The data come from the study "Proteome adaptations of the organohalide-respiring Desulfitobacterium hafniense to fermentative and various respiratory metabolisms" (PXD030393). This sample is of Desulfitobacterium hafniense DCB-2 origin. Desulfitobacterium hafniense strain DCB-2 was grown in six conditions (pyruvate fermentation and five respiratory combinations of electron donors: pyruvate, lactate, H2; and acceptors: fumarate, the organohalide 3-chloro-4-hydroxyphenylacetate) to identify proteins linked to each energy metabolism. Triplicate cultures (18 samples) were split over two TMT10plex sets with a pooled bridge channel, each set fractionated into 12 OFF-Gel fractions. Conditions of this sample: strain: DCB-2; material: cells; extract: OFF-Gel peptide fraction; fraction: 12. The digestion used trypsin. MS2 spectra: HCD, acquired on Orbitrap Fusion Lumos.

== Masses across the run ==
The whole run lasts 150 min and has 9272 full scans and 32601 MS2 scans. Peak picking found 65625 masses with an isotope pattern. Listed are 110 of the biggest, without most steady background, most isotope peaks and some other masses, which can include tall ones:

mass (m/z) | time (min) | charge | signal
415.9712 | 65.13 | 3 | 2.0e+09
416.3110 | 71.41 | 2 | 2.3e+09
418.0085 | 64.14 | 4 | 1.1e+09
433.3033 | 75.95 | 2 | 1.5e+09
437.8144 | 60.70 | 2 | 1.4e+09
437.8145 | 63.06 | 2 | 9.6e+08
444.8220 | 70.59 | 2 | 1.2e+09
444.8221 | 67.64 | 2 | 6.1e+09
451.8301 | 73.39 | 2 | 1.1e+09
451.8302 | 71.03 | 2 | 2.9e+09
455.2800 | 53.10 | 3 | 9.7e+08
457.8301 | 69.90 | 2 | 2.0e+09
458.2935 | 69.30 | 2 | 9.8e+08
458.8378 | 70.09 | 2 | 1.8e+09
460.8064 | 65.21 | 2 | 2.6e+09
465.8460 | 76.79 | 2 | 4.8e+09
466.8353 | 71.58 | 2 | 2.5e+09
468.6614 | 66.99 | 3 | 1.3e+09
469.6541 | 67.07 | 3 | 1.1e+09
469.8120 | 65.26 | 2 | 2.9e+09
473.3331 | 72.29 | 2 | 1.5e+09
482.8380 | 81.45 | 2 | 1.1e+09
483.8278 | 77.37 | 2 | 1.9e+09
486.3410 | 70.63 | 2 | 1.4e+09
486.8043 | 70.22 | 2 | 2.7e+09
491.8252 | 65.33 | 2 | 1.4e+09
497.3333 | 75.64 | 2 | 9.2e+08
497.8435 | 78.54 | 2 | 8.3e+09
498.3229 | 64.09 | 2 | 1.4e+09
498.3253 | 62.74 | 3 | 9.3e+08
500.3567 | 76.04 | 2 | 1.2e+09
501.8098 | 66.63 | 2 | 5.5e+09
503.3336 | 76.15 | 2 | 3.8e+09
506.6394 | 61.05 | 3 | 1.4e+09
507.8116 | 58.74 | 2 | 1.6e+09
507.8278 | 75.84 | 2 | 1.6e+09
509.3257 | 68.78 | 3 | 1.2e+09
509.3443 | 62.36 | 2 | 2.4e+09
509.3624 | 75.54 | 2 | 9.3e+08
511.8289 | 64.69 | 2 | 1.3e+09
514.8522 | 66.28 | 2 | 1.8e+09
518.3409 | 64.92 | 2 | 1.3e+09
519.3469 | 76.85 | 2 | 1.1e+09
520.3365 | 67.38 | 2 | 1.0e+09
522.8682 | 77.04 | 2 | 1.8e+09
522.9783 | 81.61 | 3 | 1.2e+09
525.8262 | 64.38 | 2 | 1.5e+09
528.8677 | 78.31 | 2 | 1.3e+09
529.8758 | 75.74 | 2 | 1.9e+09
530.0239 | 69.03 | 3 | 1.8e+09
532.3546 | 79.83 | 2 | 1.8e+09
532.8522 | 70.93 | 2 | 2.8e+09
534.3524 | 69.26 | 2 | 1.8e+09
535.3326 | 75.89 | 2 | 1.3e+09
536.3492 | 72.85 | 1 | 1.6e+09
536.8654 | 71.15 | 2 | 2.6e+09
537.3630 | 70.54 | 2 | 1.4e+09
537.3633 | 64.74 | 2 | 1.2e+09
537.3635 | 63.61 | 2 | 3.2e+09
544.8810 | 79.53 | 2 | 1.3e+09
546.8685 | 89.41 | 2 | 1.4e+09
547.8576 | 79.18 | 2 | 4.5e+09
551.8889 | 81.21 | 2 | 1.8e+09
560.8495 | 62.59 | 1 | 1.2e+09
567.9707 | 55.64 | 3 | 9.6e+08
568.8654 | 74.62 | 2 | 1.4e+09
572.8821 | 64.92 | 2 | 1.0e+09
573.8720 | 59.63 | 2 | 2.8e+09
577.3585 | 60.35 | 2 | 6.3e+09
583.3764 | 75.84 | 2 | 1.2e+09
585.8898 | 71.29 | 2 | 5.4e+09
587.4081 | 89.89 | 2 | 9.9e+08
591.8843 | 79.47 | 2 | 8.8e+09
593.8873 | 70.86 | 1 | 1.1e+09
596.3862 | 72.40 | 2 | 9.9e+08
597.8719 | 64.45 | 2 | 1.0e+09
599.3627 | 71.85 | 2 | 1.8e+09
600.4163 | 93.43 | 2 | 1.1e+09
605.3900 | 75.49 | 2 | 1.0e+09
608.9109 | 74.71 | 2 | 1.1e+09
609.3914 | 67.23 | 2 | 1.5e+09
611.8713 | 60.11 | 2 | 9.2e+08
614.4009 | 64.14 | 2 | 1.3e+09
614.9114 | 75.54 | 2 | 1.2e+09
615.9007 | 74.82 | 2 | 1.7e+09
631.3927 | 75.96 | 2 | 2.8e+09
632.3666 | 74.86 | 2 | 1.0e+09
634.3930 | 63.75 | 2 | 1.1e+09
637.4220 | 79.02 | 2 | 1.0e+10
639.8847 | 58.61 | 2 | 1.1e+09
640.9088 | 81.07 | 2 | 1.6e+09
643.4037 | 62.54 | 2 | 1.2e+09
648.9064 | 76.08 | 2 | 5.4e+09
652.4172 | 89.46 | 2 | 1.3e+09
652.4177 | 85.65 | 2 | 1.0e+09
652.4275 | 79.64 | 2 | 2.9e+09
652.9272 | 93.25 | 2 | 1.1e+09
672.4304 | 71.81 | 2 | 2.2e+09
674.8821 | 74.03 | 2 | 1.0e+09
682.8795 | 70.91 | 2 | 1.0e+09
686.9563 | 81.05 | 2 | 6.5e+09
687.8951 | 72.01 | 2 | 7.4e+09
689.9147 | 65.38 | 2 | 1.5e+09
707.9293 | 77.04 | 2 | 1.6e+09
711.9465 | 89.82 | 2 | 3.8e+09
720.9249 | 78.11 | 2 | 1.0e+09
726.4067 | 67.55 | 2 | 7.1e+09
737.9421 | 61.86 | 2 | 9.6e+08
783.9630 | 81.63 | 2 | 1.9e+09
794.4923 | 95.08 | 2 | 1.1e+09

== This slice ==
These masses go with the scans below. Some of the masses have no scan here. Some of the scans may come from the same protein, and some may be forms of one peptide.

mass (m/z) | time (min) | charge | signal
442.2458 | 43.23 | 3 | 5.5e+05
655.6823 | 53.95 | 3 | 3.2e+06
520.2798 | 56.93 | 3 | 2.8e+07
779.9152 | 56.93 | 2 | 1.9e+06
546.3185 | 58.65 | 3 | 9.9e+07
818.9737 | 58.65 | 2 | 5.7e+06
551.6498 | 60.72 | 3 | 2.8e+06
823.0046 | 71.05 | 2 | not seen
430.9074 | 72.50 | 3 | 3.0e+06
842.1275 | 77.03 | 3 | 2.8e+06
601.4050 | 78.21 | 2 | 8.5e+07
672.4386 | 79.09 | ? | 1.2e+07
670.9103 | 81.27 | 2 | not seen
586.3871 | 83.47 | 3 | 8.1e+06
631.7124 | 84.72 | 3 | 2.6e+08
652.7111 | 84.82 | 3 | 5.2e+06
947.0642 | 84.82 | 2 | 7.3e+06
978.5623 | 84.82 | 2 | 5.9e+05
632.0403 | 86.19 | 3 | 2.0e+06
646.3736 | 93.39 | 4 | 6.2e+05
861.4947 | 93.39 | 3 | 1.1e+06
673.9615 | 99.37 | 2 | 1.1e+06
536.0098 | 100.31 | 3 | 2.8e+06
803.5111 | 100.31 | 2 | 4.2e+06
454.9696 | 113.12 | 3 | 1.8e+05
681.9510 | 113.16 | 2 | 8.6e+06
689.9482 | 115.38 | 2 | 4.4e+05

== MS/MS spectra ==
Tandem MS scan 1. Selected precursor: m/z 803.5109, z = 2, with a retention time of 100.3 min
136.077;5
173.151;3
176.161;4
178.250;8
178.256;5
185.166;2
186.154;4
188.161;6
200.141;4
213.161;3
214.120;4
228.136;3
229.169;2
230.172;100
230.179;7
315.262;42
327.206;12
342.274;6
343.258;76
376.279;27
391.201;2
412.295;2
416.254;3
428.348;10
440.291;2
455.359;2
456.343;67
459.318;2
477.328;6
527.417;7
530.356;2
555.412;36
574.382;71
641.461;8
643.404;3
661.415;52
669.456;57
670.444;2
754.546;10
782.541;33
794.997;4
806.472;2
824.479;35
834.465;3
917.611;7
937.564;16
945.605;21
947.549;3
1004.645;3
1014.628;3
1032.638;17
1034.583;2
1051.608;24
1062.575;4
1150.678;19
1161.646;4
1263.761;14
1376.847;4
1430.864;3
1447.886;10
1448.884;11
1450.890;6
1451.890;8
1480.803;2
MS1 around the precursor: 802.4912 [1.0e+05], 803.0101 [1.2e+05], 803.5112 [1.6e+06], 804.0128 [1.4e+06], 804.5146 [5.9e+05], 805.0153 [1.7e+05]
Candidate: (+229.16)-IIVNLYSPTK(+229.16) (0.99)
Annotated peaks:
376.279 → y1+
477.328 → y2+
574.382 → y3+
661.415 → y4+
824.479 → y5+
937.564 → y6+
1051.608 → y7+
1150.678 → y8+
1263.761 → y9+
343.258 → b1+
456.343 → b2+
555.412 → b3+
669.456 → b4+
782.541 → b5+
945.605 → b6+
1032.638 → b7+
459.318 → y2-H2O+
643.404 → y4-H2O+
806.472 → y5-H2O+
1034.583 → y7-NH3+
1014.628 → b7-H2O+
315.262 → a1+
428.348 → a2+
527.417 → a3+
641.461 → a4+
754.546 → a5+
917.611 → a6+
1004.645 → a7+
794.997 → precursor-NH3++
185.166 → internal IV-CO
200.141 → internal NL-CO
213.161 → internal IV
214.120 → internal VN
228.136 → internal NL
327.206 → internal IVN
391.201 → internal NLY
440.291 → internal IVNL
136.077 → immonium Y
230.172 → whole tag

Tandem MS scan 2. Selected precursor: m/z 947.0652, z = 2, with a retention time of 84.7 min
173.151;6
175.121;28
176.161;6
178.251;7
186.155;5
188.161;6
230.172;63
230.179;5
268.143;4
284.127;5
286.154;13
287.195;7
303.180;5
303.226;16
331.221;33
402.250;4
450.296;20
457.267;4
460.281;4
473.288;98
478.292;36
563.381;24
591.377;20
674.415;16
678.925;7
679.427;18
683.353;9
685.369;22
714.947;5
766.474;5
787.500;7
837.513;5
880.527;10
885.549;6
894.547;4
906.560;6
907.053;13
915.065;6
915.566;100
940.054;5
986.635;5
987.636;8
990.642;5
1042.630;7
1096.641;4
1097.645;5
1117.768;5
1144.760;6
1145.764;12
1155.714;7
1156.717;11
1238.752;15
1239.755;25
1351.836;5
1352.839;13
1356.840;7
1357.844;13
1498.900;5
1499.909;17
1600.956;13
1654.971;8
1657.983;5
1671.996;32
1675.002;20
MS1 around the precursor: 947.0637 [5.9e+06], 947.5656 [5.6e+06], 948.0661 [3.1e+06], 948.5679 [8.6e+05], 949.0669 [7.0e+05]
Candidate: (+229.16)-TFIM(+15.99)LK(+229.16)PDAVQR (0.99)
Annotated peaks:
175.121 → y1+
303.180 → y2+
402.250 → y3+
473.288 → y4+
685.369 → y6+
1042.630 → y7+
1155.714 → y8+
331.221 → b1+
478.292 → b2+
591.377 → b3+
286.154 → y2-NH3+
1238.752 → y9-CH4SO+
1351.836 → y10-CH4SO+
1498.900 → y11-CH4SO+
460.281 → b2-H2O+
674.415 → b4-CH4SO+
787.500 → b5-CH4SO+
1144.760 → b6-CH4SO+
1356.840 → b8-CH4SO+
303.226 → a1+
450.296 → a2+
563.381 → a3+
915.065 → precursor-CH4SO++
284.127 → internal PDA
230.172 → whole tag

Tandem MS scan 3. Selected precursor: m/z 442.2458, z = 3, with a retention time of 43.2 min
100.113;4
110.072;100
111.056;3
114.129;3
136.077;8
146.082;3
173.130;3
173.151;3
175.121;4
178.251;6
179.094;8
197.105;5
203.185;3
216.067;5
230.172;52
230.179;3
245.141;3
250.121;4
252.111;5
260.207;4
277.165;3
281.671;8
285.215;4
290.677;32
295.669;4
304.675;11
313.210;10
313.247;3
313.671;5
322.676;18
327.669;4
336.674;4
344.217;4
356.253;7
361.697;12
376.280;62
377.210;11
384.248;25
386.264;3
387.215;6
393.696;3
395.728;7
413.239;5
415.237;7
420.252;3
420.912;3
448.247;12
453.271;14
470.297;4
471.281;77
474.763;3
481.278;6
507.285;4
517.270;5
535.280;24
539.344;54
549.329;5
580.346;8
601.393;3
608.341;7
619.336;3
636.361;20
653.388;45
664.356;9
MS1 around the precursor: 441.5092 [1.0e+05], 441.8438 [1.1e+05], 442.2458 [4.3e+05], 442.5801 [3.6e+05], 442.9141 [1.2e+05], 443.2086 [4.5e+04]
Candidate: (+229.16)-M(+15.99)ASHNYK(+229.16) (0.99)
Annotated peaks:
376.280 → y1+
539.344 → y2+
653.388 → y3+
395.728 → y4++
474.763 → y6++
377.210 → b1+
448.247 → b2+
535.280 → b3+
336.674 → b4++
393.696 → b5++
636.361 → y3-NH3+
387.215 → y4-NH3++
384.248 → b2-CH4SO+
471.281 → b3-CH4SO+
517.270 → b3-H2O+
608.341 → b4-CH4SO+
327.669 → b4-H2O++
420.252 → a2+
507.285 → a3+
420.912 → precursor-CH4SO+++
252.111 → internal HN
110.072 → immonium H
136.077 → immonium Y
230.172 → whole tag

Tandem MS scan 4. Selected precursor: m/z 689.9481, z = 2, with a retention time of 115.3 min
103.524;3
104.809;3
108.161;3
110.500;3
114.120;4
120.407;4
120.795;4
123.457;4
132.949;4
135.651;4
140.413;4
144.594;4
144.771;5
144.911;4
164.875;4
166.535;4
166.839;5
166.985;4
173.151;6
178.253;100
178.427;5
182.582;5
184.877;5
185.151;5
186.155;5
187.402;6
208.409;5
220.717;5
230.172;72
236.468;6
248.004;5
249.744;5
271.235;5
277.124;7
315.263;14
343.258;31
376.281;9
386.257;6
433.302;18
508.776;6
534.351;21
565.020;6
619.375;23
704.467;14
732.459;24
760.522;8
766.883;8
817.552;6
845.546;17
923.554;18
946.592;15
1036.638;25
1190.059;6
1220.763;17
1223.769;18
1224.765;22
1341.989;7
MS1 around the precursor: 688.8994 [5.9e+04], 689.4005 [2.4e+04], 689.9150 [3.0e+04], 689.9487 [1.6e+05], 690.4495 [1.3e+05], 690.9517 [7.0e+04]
Candidate: (+229.16)-LIM(+31.99)LLTGK(+229.16) (0.90)
Annotated peaks:
376.281 → y1+
433.302 → y2+
534.351 → y3+
760.522 → y5+
923.554 → y6+
1036.638 → y7+
343.258 → b1+
619.375 → b3+
732.459 → b4+
845.546 → b5+
946.592 → b6+
315.263 → a1+
704.467 → a4+
817.552 → a5+
230.172 → whole tag

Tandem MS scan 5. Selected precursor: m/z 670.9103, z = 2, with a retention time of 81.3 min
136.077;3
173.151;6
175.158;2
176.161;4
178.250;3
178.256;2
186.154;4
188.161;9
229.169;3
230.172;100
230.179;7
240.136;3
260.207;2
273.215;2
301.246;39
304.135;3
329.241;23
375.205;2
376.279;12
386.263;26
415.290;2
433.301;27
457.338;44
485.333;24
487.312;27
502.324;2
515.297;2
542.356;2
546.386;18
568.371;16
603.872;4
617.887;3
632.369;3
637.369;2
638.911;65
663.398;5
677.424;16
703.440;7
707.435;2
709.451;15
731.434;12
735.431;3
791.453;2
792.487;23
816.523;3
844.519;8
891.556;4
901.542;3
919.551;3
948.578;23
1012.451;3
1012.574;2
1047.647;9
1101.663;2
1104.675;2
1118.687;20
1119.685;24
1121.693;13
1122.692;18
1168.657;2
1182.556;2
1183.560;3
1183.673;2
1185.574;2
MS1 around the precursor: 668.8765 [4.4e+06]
Candidate: (+229.16)-VGVM(+15.99)YLGK(+229.16) (0.99)
Annotated peaks:
376.279 → y1+
433.301 → y2+
546.386 → y3+
709.451 → y4+
1012.574 → y7+
329.241 → b1+
386.263 → b2+
485.333 → b3+
632.369 → b4+
415.290 → y2-H2O+
792.487 → y5-CH4SO+
891.556 → y6-CH4SO+
948.578 → y7-CH4SO+
568.371 → b4-CH4SO+
731.434 → b5-CH4SO+
844.519 → b6-CH4SO+
901.542 → b7-CH4SO+
301.246 → a1+
457.338 → a3+
638.911 → precursor-CH4SO++
304.135 → internal GVM(+15.99)
136.077 → immonium Y
230.172 → whole tag

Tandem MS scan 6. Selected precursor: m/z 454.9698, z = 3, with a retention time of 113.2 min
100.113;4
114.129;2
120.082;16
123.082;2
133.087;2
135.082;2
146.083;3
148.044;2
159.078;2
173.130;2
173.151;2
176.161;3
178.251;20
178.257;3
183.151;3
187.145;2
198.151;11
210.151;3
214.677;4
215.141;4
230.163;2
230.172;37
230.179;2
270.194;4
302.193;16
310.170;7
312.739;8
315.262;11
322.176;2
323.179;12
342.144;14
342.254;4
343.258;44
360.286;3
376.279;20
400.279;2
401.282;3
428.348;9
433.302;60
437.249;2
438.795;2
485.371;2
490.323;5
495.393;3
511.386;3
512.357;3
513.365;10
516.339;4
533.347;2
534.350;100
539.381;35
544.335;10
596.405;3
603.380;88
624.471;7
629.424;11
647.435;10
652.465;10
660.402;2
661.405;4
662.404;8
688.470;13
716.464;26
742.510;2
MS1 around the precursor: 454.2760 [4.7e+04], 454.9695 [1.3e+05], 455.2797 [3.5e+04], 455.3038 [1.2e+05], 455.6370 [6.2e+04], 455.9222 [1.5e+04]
Relative to scan 4, the neutral mass is about 15.99 Da lighter. The peaks in common include scan 4's b1+, y1+, y2+ and y3+. Shifted by that mass: that scan's b3+ to 603.380, b4+ to 716.464.
Candidate: (+229.16)-LIM(+15.99)LLTGK(+229.16) (0.99)
Annotated peaks:
376.279 → y1+
433.302 → y2+
534.350 → y3+
647.435 → y4+
343.258 → b1+
603.380 → b3+
716.464 → b4+
516.339 → y3-H2O+
629.424 → y4-H2O+
742.510 → y5-H2O+
539.381 → b3-CH4SO+
652.465 → b4-CH4SO+
315.262 → a1+
428.348 → a2+
688.470 → a4+
159.078 → internal TG
187.145 → internal LT-CO
215.141 → internal LT
230.172 → whole tag

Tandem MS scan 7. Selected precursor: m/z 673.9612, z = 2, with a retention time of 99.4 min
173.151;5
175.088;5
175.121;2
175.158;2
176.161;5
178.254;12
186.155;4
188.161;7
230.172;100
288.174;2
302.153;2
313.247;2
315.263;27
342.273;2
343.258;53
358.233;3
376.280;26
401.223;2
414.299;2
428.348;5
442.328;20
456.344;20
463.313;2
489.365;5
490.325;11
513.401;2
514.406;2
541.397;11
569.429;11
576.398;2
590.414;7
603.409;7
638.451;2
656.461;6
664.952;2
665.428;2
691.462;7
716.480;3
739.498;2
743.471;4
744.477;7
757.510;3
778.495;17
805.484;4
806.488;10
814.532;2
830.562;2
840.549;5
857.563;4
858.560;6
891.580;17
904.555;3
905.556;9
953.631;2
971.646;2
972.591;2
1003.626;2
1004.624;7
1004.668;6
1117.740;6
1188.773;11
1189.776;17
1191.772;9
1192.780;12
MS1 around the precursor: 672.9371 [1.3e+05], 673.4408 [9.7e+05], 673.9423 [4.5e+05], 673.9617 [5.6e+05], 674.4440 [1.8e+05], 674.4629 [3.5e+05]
Candidate: (+229.16)-LILSTTLK(+229.16) (0.99)
Annotated peaks:
376.280 → y1+
489.365 → y2+
590.414 → y3+
691.462 → y4+
778.495 → y5+
891.580 → y6+
1004.668 → y7+
343.258 → b1+
456.344 → b2+
569.429 → b3+
656.461 → b4+
757.510 → b5+
858.560 → b6+
971.646 → b7+
638.451 → b4-H2O+
739.498 → b5-H2O+
840.549 → b6-H2O+
953.631 → b7-H2O+
315.263 → a1+
428.348 → a2+
830.562 → a6+
664.952 → precursor-H2O++
230.172 → whole tag

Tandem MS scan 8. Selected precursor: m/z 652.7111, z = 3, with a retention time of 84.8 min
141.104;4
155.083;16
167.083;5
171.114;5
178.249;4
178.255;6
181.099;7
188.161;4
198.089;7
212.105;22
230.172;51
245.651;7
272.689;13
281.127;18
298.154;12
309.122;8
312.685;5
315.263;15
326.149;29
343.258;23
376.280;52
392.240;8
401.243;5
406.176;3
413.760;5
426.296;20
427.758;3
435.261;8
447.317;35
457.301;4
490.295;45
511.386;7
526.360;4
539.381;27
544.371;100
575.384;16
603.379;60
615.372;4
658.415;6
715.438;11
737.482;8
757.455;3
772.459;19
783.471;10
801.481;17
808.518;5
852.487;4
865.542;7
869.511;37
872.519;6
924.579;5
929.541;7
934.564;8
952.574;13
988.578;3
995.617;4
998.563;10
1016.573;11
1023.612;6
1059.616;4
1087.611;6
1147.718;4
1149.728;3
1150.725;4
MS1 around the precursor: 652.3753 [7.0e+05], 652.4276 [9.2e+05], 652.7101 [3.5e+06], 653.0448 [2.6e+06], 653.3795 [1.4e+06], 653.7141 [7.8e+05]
Candidate: (+229.16)-IM(+15.99)LPTAGSAPGGNPAK(+229.16) (0.99)
Annotated peaks:
376.280 → y1+
447.317 → y2+
544.371 → y3+
272.689 → y3++
658.415 → y4+
715.438 → y5+
772.459 → y6+
869.511 → y7+
435.261 → y7++
343.258 → b1+
490.295 → b2+
603.379 → b3+
801.481 → b5+
872.519 → b6+
929.541 → b7+
1016.573 → b8+
1087.611 → b9+
526.360 → y3-H2O+
852.487 → y7-NH3+
426.296 → b2-CH4SO+
539.381 → b3-CH4SO+
737.482 → b5-CH4SO+
783.471 → b5-H2O+
808.518 → b6-CH4SO+
865.542 → b7-CH4SO+
952.574 → b8-CH4SO+
998.563 → b8-H2O+
1023.612 → b9-CH4SO+
315.263 → a1+
575.384 → a3+
988.578 → a8+
1059.616 → a9+
155.083 → internal PG
212.105 → internal NP
326.149 → internal PGGN
230.172 → whole tag

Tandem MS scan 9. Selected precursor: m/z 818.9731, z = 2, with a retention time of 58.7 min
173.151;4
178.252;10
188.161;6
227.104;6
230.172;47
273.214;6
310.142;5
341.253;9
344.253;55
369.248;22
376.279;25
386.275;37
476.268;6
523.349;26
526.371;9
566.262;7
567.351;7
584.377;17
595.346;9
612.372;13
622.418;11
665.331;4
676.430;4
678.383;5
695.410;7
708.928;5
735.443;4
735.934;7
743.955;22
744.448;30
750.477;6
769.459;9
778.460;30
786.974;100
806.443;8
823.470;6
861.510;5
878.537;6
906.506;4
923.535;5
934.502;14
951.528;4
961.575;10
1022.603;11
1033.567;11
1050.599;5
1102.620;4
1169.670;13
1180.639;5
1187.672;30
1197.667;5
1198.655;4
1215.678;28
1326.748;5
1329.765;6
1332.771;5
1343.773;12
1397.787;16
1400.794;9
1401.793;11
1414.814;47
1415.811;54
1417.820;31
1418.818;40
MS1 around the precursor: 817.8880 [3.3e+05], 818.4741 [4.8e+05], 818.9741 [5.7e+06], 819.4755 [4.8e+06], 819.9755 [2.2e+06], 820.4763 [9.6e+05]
Candidate: (+229.16)-RPEM(+15.99)QQVFK(+229.16) (0.99)
Annotated peaks:
376.279 → y1+
523.349 → y2+
622.418 → y3+
750.477 → y4+
878.537 → y5+
386.275 → b1+
612.372 → b3+
861.510 → y5-NH3+
961.575 → y6-CH4SO+
1187.672 → y8-CH4SO+
595.346 → b3-NH3+
695.410 → b4-CH4SO+
823.470 → b5-CH4SO+
951.528 → b6-CH4SO+
1050.599 → b7-CH4SO+
1197.667 → b8-CH4SO+
584.377 → a3+
786.974 → precursor-CH4SO++
230.172 → whole tag

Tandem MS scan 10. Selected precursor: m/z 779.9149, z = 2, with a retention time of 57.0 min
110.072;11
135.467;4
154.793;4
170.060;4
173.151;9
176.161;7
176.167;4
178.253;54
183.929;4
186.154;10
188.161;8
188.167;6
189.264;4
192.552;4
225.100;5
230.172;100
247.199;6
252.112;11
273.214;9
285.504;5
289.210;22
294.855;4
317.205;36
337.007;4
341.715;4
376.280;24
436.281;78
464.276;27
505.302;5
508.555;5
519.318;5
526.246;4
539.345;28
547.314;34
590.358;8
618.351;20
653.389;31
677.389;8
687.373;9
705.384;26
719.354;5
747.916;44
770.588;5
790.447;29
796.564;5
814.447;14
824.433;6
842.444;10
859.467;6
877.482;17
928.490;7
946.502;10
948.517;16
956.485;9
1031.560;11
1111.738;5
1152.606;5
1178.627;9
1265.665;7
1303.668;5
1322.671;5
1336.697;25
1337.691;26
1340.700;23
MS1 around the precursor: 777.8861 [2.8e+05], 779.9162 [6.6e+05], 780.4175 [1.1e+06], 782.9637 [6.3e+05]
Relative to scan 3, the neutral mass is about 234.10 Da heavier. The peaks in common include that scan's y1+, y2+ and y3+.
Candidate: (+229.16)-SFM(+15.99)ASHNYK(+229.16) (0.99)
Annotated peaks:
376.280 → y1+
539.345 → y2+
653.389 → y3+
790.447 → y4+
877.482 → y5+
948.517 → y6+
317.205 → b1+
464.276 → b2+
859.467 → y5-H2O+
1031.560 → y7-CH4SO+
1178.627 → y8-CH4SO+
547.314 → b3-CH4SO+
618.351 → b4-CH4SO+
705.384 → b5-CH4SO+
842.444 → b6-CH4SO+
956.485 → b7-CH4SO+
289.210 → a1+
436.281 → a2+
747.916 → precursor-CH4SO++
110.072 → immonium H
230.172 → whole tag

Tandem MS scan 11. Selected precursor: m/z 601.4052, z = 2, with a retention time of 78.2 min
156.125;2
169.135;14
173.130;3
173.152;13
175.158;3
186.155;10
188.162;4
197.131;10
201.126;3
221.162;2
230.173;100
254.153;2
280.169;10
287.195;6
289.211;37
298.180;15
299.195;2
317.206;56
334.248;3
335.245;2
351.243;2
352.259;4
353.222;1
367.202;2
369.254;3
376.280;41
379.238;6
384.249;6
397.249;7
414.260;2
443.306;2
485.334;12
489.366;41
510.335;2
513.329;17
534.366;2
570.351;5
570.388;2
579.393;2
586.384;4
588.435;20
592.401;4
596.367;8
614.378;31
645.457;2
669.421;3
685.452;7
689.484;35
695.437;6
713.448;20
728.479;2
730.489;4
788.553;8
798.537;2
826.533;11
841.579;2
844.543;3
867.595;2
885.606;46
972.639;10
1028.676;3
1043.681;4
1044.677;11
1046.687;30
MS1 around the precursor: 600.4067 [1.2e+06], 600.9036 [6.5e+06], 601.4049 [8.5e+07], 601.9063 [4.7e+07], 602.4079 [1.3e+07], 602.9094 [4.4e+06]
Candidate: (+229.16)-SPVTVLK(+229.16) (0.99)
Annotated peaks:
376.280 → y1+
489.366 → y2+
588.435 → y3+
689.484 → y4+
788.553 → y5+
885.606 → y6+
443.306 → y6++
317.206 → b1+
414.260 → b2+
513.329 → b3+
614.378 → b4+
713.448 → b5+
826.533 → b6+
867.595 → y6-H2O+
596.367 → b4-H2O+
695.437 → b5-H2O+
289.211 → a1+
485.334 → a3+
586.384 → a4+
685.452 → a5+
798.537 → a6+
592.401 → precursor-H2O++
169.135 → internal PV-CO
173.130 → internal VT-CO
197.131 → internal PV
201.126 → internal VT
280.169 → internal PVT-H2O
298.180 → internal PVT
397.249 → internal PVTV
510.335 → internal PVTVL
230.173 → whole tag

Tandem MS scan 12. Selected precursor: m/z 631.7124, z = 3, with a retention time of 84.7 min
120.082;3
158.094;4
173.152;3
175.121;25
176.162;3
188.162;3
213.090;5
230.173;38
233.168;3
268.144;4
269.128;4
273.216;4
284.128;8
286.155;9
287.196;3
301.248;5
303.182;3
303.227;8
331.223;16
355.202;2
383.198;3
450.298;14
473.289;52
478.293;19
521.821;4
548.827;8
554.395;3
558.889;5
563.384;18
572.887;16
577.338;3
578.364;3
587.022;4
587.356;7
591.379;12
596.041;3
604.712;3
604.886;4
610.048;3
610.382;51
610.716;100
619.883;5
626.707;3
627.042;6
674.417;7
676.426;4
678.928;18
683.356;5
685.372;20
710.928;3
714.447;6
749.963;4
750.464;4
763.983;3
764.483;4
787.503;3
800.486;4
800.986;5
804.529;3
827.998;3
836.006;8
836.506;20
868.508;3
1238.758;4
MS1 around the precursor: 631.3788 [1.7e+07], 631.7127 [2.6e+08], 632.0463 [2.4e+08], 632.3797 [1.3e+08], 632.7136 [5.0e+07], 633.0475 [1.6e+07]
The same neutral mass as scan 2, in a different charge state and at about the same time. Shared peaks include scan 2's b1+, b2+, b3+, y1+, y2+, y4+ and y6+.
Candidate: (+229.16)-TFIM(+15.99)LK(+229.16)PDAVQR (0.99)
Annotated peaks:
175.121 → y1+
303.182 → y2+
473.289 → y4+
685.372 → y6+
521.821 → y7++
578.364 → y8++
331.223 → b1+
478.293 → b2+
591.379 → b3+
604.886 → b6++
710.928 → b8++
158.094 → y1-NH3+
286.155 → y2-NH3+
1238.758 → y9-CH4SO+
674.417 → b4-CH4SO+
787.503 → b5-CH4SO+
303.227 → a1+
450.298 → a2+
563.384 → a3+
610.382 → precursor-CH4SO+++
284.128 → internal PDA
383.198 → internal PDAV
120.082 → immonium F
230.173 → whole tag
610.716 → precursor-CH4SO+++ M+1

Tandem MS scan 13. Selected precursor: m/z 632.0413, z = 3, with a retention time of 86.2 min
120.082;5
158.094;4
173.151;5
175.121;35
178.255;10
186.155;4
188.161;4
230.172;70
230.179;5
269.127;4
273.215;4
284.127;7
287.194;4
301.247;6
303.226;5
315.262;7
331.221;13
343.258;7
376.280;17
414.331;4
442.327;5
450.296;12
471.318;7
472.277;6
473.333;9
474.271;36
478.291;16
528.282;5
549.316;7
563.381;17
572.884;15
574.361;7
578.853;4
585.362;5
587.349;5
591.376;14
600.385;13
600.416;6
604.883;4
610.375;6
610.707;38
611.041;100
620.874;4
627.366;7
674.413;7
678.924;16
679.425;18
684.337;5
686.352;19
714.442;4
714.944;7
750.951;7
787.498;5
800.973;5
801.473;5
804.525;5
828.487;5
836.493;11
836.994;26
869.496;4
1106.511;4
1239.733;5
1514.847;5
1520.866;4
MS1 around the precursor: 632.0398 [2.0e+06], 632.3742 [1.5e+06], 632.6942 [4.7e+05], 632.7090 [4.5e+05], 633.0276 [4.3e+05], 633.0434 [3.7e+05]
Against scan 2, the neutral mass is about 0.99 Da heavier. Shared peaks include that scan's b1+, b2+, b3+ and y1+. Moved by the same mass: scan 2's y4+ to 474.271, y6+ to 686.352.
Candidate: (+229.16)-TFIM(+15.99)LK(+229.16)PDAVQ(+0.98)R (0.98)
Annotated peaks:
175.121 → y1+
474.271 → y4+
686.352 → y6+
578.853 → y8++
331.221 → b1+
478.291 → b2+
591.376 → b3+
604.883 → b6++
158.094 → y1-NH3+
1239.733 → y9-CH4SO+
674.413 → b4-CH4SO+
787.498 → b5-CH4SO+
303.226 → a1+
450.296 → a2+
563.381 → a3+
610.707 → precursor-CH4SO+++
284.127 → internal PDA
120.082 → immonium F
230.172 → whole tag

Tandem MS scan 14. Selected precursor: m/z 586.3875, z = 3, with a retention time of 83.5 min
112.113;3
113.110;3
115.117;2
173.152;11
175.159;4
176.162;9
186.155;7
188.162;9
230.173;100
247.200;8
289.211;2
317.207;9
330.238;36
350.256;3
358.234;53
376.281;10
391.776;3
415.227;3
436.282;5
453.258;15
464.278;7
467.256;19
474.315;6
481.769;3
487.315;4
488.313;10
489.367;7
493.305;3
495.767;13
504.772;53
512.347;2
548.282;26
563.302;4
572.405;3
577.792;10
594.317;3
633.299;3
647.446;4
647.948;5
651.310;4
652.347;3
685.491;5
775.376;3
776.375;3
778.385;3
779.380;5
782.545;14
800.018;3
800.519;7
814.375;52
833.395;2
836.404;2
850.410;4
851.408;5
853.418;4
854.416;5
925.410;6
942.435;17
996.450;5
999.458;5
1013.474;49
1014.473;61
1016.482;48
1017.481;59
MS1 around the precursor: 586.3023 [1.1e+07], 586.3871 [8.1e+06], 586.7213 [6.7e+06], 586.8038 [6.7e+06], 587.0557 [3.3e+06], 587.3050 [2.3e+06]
Candidate: (+229.16)-SFPGK(+229.16)PPVLK(+229.16) (0.75)
Annotated peaks:
376.281 → y1+
489.367 → y2+
685.491 → y4+
782.545 → y5+
391.776 → y5++
647.446 → y8++
317.207 → b1+
464.278 → b2+
488.313 → b5++
289.211 → a1+
436.282 → a2+
230.173 → whole tag
647.948 → y8++ M+1

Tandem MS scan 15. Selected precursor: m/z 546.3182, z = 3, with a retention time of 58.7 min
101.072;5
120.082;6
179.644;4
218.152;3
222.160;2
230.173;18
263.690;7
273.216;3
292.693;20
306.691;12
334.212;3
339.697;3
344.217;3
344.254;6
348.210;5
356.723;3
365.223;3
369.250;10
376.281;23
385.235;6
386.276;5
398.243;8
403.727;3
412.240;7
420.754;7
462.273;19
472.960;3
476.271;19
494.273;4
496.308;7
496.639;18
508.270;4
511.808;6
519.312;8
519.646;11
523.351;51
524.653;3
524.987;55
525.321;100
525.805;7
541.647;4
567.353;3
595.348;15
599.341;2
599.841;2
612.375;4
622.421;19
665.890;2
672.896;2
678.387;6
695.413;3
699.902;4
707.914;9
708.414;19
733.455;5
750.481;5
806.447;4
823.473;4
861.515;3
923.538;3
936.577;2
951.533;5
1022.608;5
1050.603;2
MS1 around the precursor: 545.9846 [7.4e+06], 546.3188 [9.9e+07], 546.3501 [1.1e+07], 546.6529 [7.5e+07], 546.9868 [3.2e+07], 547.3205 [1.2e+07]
Same neutral mass as scan 9, in a different charge state and at about the same time. Recurring here: that scan's b1+, b3+, y1+, y2+, y3+ and y4+.
Candidate: (+229.16)-RPEM(+15.99)QQVFK(+229.16) (0.99)
Annotated peaks:
376.281 → y1+
523.351 → y2+
622.421 → y3+
750.481 → y4+
386.276 → b1+
612.375 → b3+
306.691 → b3++
508.270 → b6++
733.455 → y4-NH3+
861.515 → y5-NH3+
595.348 → b3-NH3+
695.413 → b4-CH4SO+
823.473 → b5-CH4SO+
951.533 → b6-CH4SO+
1050.603 → b7-CH4SO+
524.987 → precursor-CH4SO+++
101.072 → immonium Q
120.082 → immonium F
230.173 → whole tag
525.321 → precursor-CH4SO+++ M+1

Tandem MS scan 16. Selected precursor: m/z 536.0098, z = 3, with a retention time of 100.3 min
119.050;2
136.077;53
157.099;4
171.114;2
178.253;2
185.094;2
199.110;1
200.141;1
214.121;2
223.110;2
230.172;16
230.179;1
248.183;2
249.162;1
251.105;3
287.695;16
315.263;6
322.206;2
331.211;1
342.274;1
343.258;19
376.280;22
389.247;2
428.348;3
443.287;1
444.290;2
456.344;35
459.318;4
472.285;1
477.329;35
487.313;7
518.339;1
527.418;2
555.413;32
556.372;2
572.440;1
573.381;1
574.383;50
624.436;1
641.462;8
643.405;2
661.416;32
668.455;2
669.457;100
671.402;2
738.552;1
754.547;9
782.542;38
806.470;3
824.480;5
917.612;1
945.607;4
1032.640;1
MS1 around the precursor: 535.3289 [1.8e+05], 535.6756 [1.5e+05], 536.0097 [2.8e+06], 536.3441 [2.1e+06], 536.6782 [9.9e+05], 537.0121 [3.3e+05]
The same neutral mass as scan 1, at another charge and at about the same time. Shared peaks include that scan's b5+, b6+, b7+, y1+, y2+, y3+, y4+ and y5+.
Candidate: (+229.16)-IIVNLYSPTK(+229.16) (0.99)
Annotated peaks:
376.280 → y1+
477.329 → y2+
574.383 → y3+
287.695 → y3++
661.416 → y4+
331.211 → y4++
824.480 → y5+
343.258 → b1+
456.344 → b2+
555.413 → b3+
669.457 → b4+
782.542 → b5+
945.607 → b6+
1032.640 → b7+
459.318 → y2-H2O+
556.372 → y3-H2O+
643.405 → y4-H2O+
322.206 → y4-H2O++
806.470 → y5-H2O+
315.263 → a1+
428.348 → a2+
527.418 → a3+
641.462 → a4+
754.547 → a5+
917.612 → a6+
157.099 → internal SP-CO
171.114 → internal PT-CO
185.094 → internal SP
199.110 → internal PT
214.121 → internal VN
223.110 → internal YS-CO
251.105 → internal YS
136.077 → immonium Y
230.172 → whole tag

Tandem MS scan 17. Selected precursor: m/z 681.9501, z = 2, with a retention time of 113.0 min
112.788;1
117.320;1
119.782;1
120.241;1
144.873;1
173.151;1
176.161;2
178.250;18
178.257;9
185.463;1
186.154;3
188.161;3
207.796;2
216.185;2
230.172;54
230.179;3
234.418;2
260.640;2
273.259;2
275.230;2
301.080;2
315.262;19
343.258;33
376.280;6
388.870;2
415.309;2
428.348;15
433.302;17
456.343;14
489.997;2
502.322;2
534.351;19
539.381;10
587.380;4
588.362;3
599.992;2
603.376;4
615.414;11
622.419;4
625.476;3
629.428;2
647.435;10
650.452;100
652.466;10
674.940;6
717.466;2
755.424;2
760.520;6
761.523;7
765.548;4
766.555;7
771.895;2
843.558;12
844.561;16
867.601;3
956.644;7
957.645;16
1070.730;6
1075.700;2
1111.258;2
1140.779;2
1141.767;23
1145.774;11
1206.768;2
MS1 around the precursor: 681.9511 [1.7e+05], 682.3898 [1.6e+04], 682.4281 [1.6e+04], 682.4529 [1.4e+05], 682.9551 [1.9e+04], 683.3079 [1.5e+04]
Same neutral mass as scan 6, in a different charge state and at about the same time. Recurring here: that scan's b1+, b3+, y1+, y2+, y3+ and y4+.
Candidate: (+229.16)-LIM(+15.99)LLTGK(+229.16) (0.99)
Annotated peaks:
376.280 → y1+
433.302 → y2+
534.351 → y3+
647.435 → y4+
760.520 → y5+
343.258 → b1+
456.343 → b2+
603.376 → b3+
629.428 → y4-H2O+
843.558 → y6-CH4SO+
956.644 → y7-CH4SO+
539.381 → b3-CH4SO+
652.466 → b4-CH4SO+
765.548 → b5-CH4SO+
315.262 → a1+
428.348 → a2+
230.172 → whole tag

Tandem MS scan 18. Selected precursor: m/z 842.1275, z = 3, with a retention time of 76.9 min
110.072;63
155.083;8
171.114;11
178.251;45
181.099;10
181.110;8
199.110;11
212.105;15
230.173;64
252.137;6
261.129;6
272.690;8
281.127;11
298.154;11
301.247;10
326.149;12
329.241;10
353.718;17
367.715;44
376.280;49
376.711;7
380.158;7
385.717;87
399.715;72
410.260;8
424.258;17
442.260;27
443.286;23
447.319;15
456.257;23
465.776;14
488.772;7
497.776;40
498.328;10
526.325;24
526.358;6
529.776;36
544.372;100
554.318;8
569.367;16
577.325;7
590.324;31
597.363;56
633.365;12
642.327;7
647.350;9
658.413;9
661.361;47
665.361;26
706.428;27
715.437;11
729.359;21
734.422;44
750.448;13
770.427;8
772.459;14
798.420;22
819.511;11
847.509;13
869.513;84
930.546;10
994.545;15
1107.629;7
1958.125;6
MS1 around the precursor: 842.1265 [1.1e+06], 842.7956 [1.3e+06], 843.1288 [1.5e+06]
Against scan 8, this peptide measures about 568.25 Da heavier. The peaks in common include that scan's y1+, y2+, y3+, y3++, y4+, y5+, y6+ and y7+.
Candidate: (+229.16)-VGGM(+15.99)AHIM(+15.99)LPTAGSAPGGNPAK(+229.16) (0.99)
Annotated peaks:
376.280 → y1+
447.319 → y2+
544.372 → y3+
272.690 → y3++
658.413 → y4+
715.437 → y5+
772.459 → y6+
869.513 → y7+
329.241 → b1+
443.286 → b3+
590.324 → b4+
661.361 → b5+
798.420 → b6+
399.715 → b6++
456.257 → b7++
529.776 → b8++
526.358 → y3-H2O+
526.325 → b4-CH4SO+
597.363 → b5-CH4SO+
734.422 → b6-CH4SO+
847.509 → b7-CH4SO+
994.545 → b8-CH4SO+
1107.629 → b9-CH4SO+
301.247 → a1+
633.365 → a5+
770.427 → a6+
155.083 → internal PG
171.114 → internal PT-CO
181.099 → internal PT-H2O
199.110 → internal PT
212.105 → internal NP
261.129 → internal IM(+15.99)
326.149 → internal PGGN
110.072 → immonium H
230.173 → whole tag

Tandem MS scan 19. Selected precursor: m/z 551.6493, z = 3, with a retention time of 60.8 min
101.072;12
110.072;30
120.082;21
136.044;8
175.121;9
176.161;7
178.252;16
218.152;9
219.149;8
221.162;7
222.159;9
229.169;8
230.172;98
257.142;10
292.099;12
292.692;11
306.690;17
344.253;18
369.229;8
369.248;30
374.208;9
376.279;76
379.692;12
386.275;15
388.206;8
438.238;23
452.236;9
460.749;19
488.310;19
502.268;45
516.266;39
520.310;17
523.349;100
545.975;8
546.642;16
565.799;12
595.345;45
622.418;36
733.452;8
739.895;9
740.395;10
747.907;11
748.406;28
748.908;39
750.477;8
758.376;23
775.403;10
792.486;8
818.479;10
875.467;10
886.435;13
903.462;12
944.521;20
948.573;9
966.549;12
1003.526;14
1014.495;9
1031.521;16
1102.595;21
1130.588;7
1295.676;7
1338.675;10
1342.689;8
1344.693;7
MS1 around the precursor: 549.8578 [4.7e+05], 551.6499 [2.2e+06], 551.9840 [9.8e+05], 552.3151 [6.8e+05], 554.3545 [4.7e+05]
Against scan 15, this peptide measures about 15.99 Da heavier. The peaks in common include that scan's b1+, b3++, y1+, y2+, y3+ and y4+. Shifted by that mass, divided by the ion's charge: scan 15's b6++ to 516.266.
Candidate: (+229.16)-RPEM(+31.99)QQVFK(+229.16) (0.90)
Annotated peaks:
376.279 → y1+
523.349 → y2+
622.418 → y3+
750.477 → y4+
386.275 → b1+
306.690 → b3++
775.403 → b4+
388.206 → b4++
903.462 → b5+
452.236 → b5++
1031.521 → b6+
516.266 → b6++
1130.588 → b7+
565.799 → b7++
733.452 → y4-NH3+
595.345 → b3-NH3+
758.376 → b4-NH3+
379.692 → b4-NH3++
886.435 → b5-NH3+
1014.495 → b6-NH3+
875.467 → a5+
1003.526 → a6+
1102.595 → a7+
545.975 → precursor-NH3+++
292.099 → internal M(+31.99)Q
101.072 → immonium Q
120.082 → immonium F
230.172 → whole tag

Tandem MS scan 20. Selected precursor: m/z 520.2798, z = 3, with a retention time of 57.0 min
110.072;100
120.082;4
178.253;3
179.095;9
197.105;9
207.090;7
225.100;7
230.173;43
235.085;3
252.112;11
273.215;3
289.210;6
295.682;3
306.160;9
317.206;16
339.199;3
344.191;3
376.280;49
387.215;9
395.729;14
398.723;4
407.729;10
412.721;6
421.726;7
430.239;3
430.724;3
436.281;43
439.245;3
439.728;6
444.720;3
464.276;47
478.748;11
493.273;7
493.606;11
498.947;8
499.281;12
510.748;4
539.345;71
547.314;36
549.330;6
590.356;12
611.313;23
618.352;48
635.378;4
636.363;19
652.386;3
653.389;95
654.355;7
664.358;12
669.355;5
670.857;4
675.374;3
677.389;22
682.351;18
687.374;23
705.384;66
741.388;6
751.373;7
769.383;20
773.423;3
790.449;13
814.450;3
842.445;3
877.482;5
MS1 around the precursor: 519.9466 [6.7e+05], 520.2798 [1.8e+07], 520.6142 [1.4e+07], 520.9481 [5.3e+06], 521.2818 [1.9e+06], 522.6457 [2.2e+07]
Same neutral mass as scan 10, in a different charge state and at about the same time. Shared peaks include scan 10's b1+, b2+, y1+, y2+, y3+, y4+ and y5+.
Candidate: (+229.16)-SFM(+15.99)ASHNYK(+229.16) (0.99)
Annotated peaks:
376.280 → y1+
539.345 → y2+
653.389 → y3+
790.449 → y4+
395.729 → y4++
877.482 → y5+
439.245 → y5++
317.206 → b1+
464.276 → b2+
611.313 → b3+
682.351 → b4+
769.383 → b5+
510.748 → b7++
635.378 → y3-H2O+
636.363 → y3-NH3+
773.423 → y4-NH3+
387.215 → y4-NH3++
430.239 → y5-H2O++
547.314 → b3-CH4SO+
618.352 → b4-CH4SO+
705.384 → b5-CH4SO+
751.373 → b5-H2O+
842.445 → b6-CH4SO+
444.720 → b6-H2O++
289.210 → a1+
436.281 → a2+
654.355 → a4+
741.388 → a5+
498.947 → precursor-CH4SO+++
197.105 → internal SH-CO
207.090 → internal SH-H2O
225.100 → internal SH
252.112 → internal HN
110.072 → immonium H
120.082 → immonium F
230.173 → whole tag
499.281 → precursor-CH4SO+++ M+1

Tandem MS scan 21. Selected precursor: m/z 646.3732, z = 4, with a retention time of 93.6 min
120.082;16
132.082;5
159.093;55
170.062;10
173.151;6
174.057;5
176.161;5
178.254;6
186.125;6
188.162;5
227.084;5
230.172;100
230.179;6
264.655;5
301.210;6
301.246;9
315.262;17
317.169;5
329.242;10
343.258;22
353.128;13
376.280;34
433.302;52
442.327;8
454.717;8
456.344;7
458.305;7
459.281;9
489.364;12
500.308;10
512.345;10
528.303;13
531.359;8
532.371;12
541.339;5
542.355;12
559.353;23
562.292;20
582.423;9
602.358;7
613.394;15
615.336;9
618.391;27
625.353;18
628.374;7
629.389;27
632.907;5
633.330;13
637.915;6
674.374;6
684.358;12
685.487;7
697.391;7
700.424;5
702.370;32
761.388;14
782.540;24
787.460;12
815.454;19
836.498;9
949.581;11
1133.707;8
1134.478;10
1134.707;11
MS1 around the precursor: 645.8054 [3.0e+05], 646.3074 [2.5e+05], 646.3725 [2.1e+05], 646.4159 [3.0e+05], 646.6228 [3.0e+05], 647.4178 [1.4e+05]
Candidate: (+229.16)-M(+15.99)AGGAQM(+15.99)FSFPGK(+229.16)PPVLK(+229.16) (0.90)
Annotated peaks:
376.280 → y1+
489.364 → y2+
685.487 → y4+
782.540 → y5+
562.292 → b4+
633.330 → b5+
761.388 → b6+
697.391 → b6-CH4SO+
120.082 → immonium F
230.172 → whole tag

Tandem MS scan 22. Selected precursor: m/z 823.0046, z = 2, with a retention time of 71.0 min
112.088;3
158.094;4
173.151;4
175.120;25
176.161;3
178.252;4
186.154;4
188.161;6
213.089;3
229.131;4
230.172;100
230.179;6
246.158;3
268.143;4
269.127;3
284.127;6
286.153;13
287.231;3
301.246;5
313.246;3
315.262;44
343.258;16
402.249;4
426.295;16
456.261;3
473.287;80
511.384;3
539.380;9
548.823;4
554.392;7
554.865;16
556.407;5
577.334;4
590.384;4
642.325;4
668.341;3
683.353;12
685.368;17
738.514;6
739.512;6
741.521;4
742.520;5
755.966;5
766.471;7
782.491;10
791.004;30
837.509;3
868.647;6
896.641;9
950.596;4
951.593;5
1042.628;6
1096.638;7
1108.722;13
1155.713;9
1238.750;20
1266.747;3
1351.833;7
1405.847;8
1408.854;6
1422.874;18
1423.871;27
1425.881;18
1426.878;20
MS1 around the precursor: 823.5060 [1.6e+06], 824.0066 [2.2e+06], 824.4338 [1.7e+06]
Compared with scan 12, this peptide measures about 248.12 Da lighter. The peaks in common include scan 12's y1+, y4+ and y6+. Shifted by that mass: that scan's b3+ to 343.258 (b1+ here).
Candidate: (+229.16)-IM(+15.99)LK(+229.16)PDAVQR (0.99)
Annotated peaks:
175.120 → y1+
402.249 → y3+
473.287 → y4+
685.368 → y6+
1042.628 → y7+
1155.713 → y8+
343.258 → b1+
158.094 → y1-NH3+
286.153 → y2-NH3+
456.261 → y4-NH3+
668.341 → y6-NH3+
1238.750 → y9-CH4SO+
426.295 → b2-CH4SO+
539.380 → b3-CH4SO+
896.641 → b4-CH4SO+
1108.722 → b6-CH4SO+
315.262 → a1+
791.004 → precursor-CH4SO++
284.127 → internal PDA
112.088 → immonium R-NH3
230.172 → whole tag

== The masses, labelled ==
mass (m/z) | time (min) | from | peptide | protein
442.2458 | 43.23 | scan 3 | (+229.16)-M(+15.99)ASHNYK(+229.16) | protein-glutamate O-methyltransferase (B8FTW8)
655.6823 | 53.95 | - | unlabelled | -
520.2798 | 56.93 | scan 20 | (+229.16)-SFM(+15.99)ASHNYK(+229.16) | protein-glutamate O-methyltransferase (B8FTW8)
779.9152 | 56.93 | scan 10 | (+229.16)-SFM(+15.99)ASHNYK(+229.16) | protein-glutamate O-methyltransferase (B8FTW8)
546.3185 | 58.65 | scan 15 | (+229.16)-RPEM(+15.99)QQVFK(+229.16) | aspS
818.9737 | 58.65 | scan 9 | (+229.16)-RPEM(+15.99)QQVFK(+229.16) | aspS
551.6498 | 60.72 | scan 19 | (+229.16)-RPEM(+31.99)QQVFK(+229.16) | aspS
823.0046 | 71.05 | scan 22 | (+229.16)-IM(+15.99)LK(+229.16)PDAVQR | ndk
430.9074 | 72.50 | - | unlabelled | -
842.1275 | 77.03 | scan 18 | (+229.16)-VGGM(+15.99)AHIM(+15.99)LPTAGSAPGGNPAK(+229.16) | cheD
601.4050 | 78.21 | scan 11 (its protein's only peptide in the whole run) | (+229.16)-SPVTVLK(+229.16) | Uncharacterized protein (B8FX39) (rests on one peptide)
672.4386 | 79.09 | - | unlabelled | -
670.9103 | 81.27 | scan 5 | (+229.16)-VGVM(+15.99)YLGK(+229.16) | Oligopeptide/dipeptide ABC transporter, ATPase subunit (B8G201)
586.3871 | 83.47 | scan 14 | (+229.16)-SFPGK(+229.16)PPVLK(+229.16) (uncertain) | cheD, if the peptide is right
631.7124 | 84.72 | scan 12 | (+229.16)-TFIM(+15.99)LK(+229.16)PDAVQR | ndk
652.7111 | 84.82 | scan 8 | (+229.16)-IM(+15.99)LPTAGSAPGGNPAK(+229.16) | cheD
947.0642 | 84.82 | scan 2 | (+229.16)-TFIM(+15.99)LK(+229.16)PDAVQR | ndk
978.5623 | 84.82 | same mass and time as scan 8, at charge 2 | (+229.16)-IM(+15.99)LPTAGSAPGGNPAK(+229.16) | cheD
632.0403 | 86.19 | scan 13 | (+229.16)-TFIM(+15.99)LK(+229.16)PDAVQ(+0.98)R | ndk
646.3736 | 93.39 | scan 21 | (+229.16)-M(+15.99)AGGAQM(+15.99)FSFPGK(+229.16)PPVLK(+229.16) | cheD
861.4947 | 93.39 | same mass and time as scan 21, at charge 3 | (+229.16)-M(+15.99)AGGAQM(+15.99)FSFPGK(+229.16)PPVLK(+229.16) | cheD
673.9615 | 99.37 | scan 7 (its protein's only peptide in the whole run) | (+229.16)-LILSTTLK(+229.16) | Uncharacterized protein (B8G0S5) (rests on one peptide)
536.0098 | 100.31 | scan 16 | (+229.16)-IIVNLYSPTK(+229.16) | Oligopeptide/dipeptide ABC transporter, ATPase subunit (B8G201)
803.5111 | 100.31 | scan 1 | (+229.16)-IIVNLYSPTK(+229.16) | Oligopeptide/dipeptide ABC transporter, ATPase subunit (B8G201)
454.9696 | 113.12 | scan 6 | (+229.16)-LIM(+15.99)LLTGK(+229.16) | aspS
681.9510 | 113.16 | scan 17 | (+229.16)-LIM(+15.99)LLTGK(+229.16) | aspS
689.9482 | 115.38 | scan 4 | (+229.16)-LIM(+31.99)LLTGK(+229.16) | aspS

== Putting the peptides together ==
- Scans 1, 5 and 16: 2 peptides of Oligopeptide/dipeptide ABC transporter, ATPase subunit (Dhaf_0457, B8G201). These scans cover residues 60-69 and 225-232 of its 321 residues.
- Scans 2, 12, 13 and 22: 2 peptides of Nucleoside diphosphate kinase (ndk, B8FZD1). These scans cover residues 4-15 of its 149 residues.
- Scans 3, 10 and 20: 2 peptides of protein-glutamate O-methyltransferase (Dhaf_4203, B8FTW8). These scans cover residues 38-46 of its 264 residues.
- Scans 4, 6, 9, 15, 17 and 19: 2 peptides of Aspartate--tRNA(Asp/Asn) ligase (aspS, B8FQR6). These scans cover residues 136-144 and 539-546 of its 592 residues.
- Scans 8, 18 and 21: 3 peptides of Probable chemoreceptor glutamine deamidase CheD (cheD, B8FTP6). These scans cover residues 41-62 and 89-106 of its 160 residues. Scan 14 may belong here too.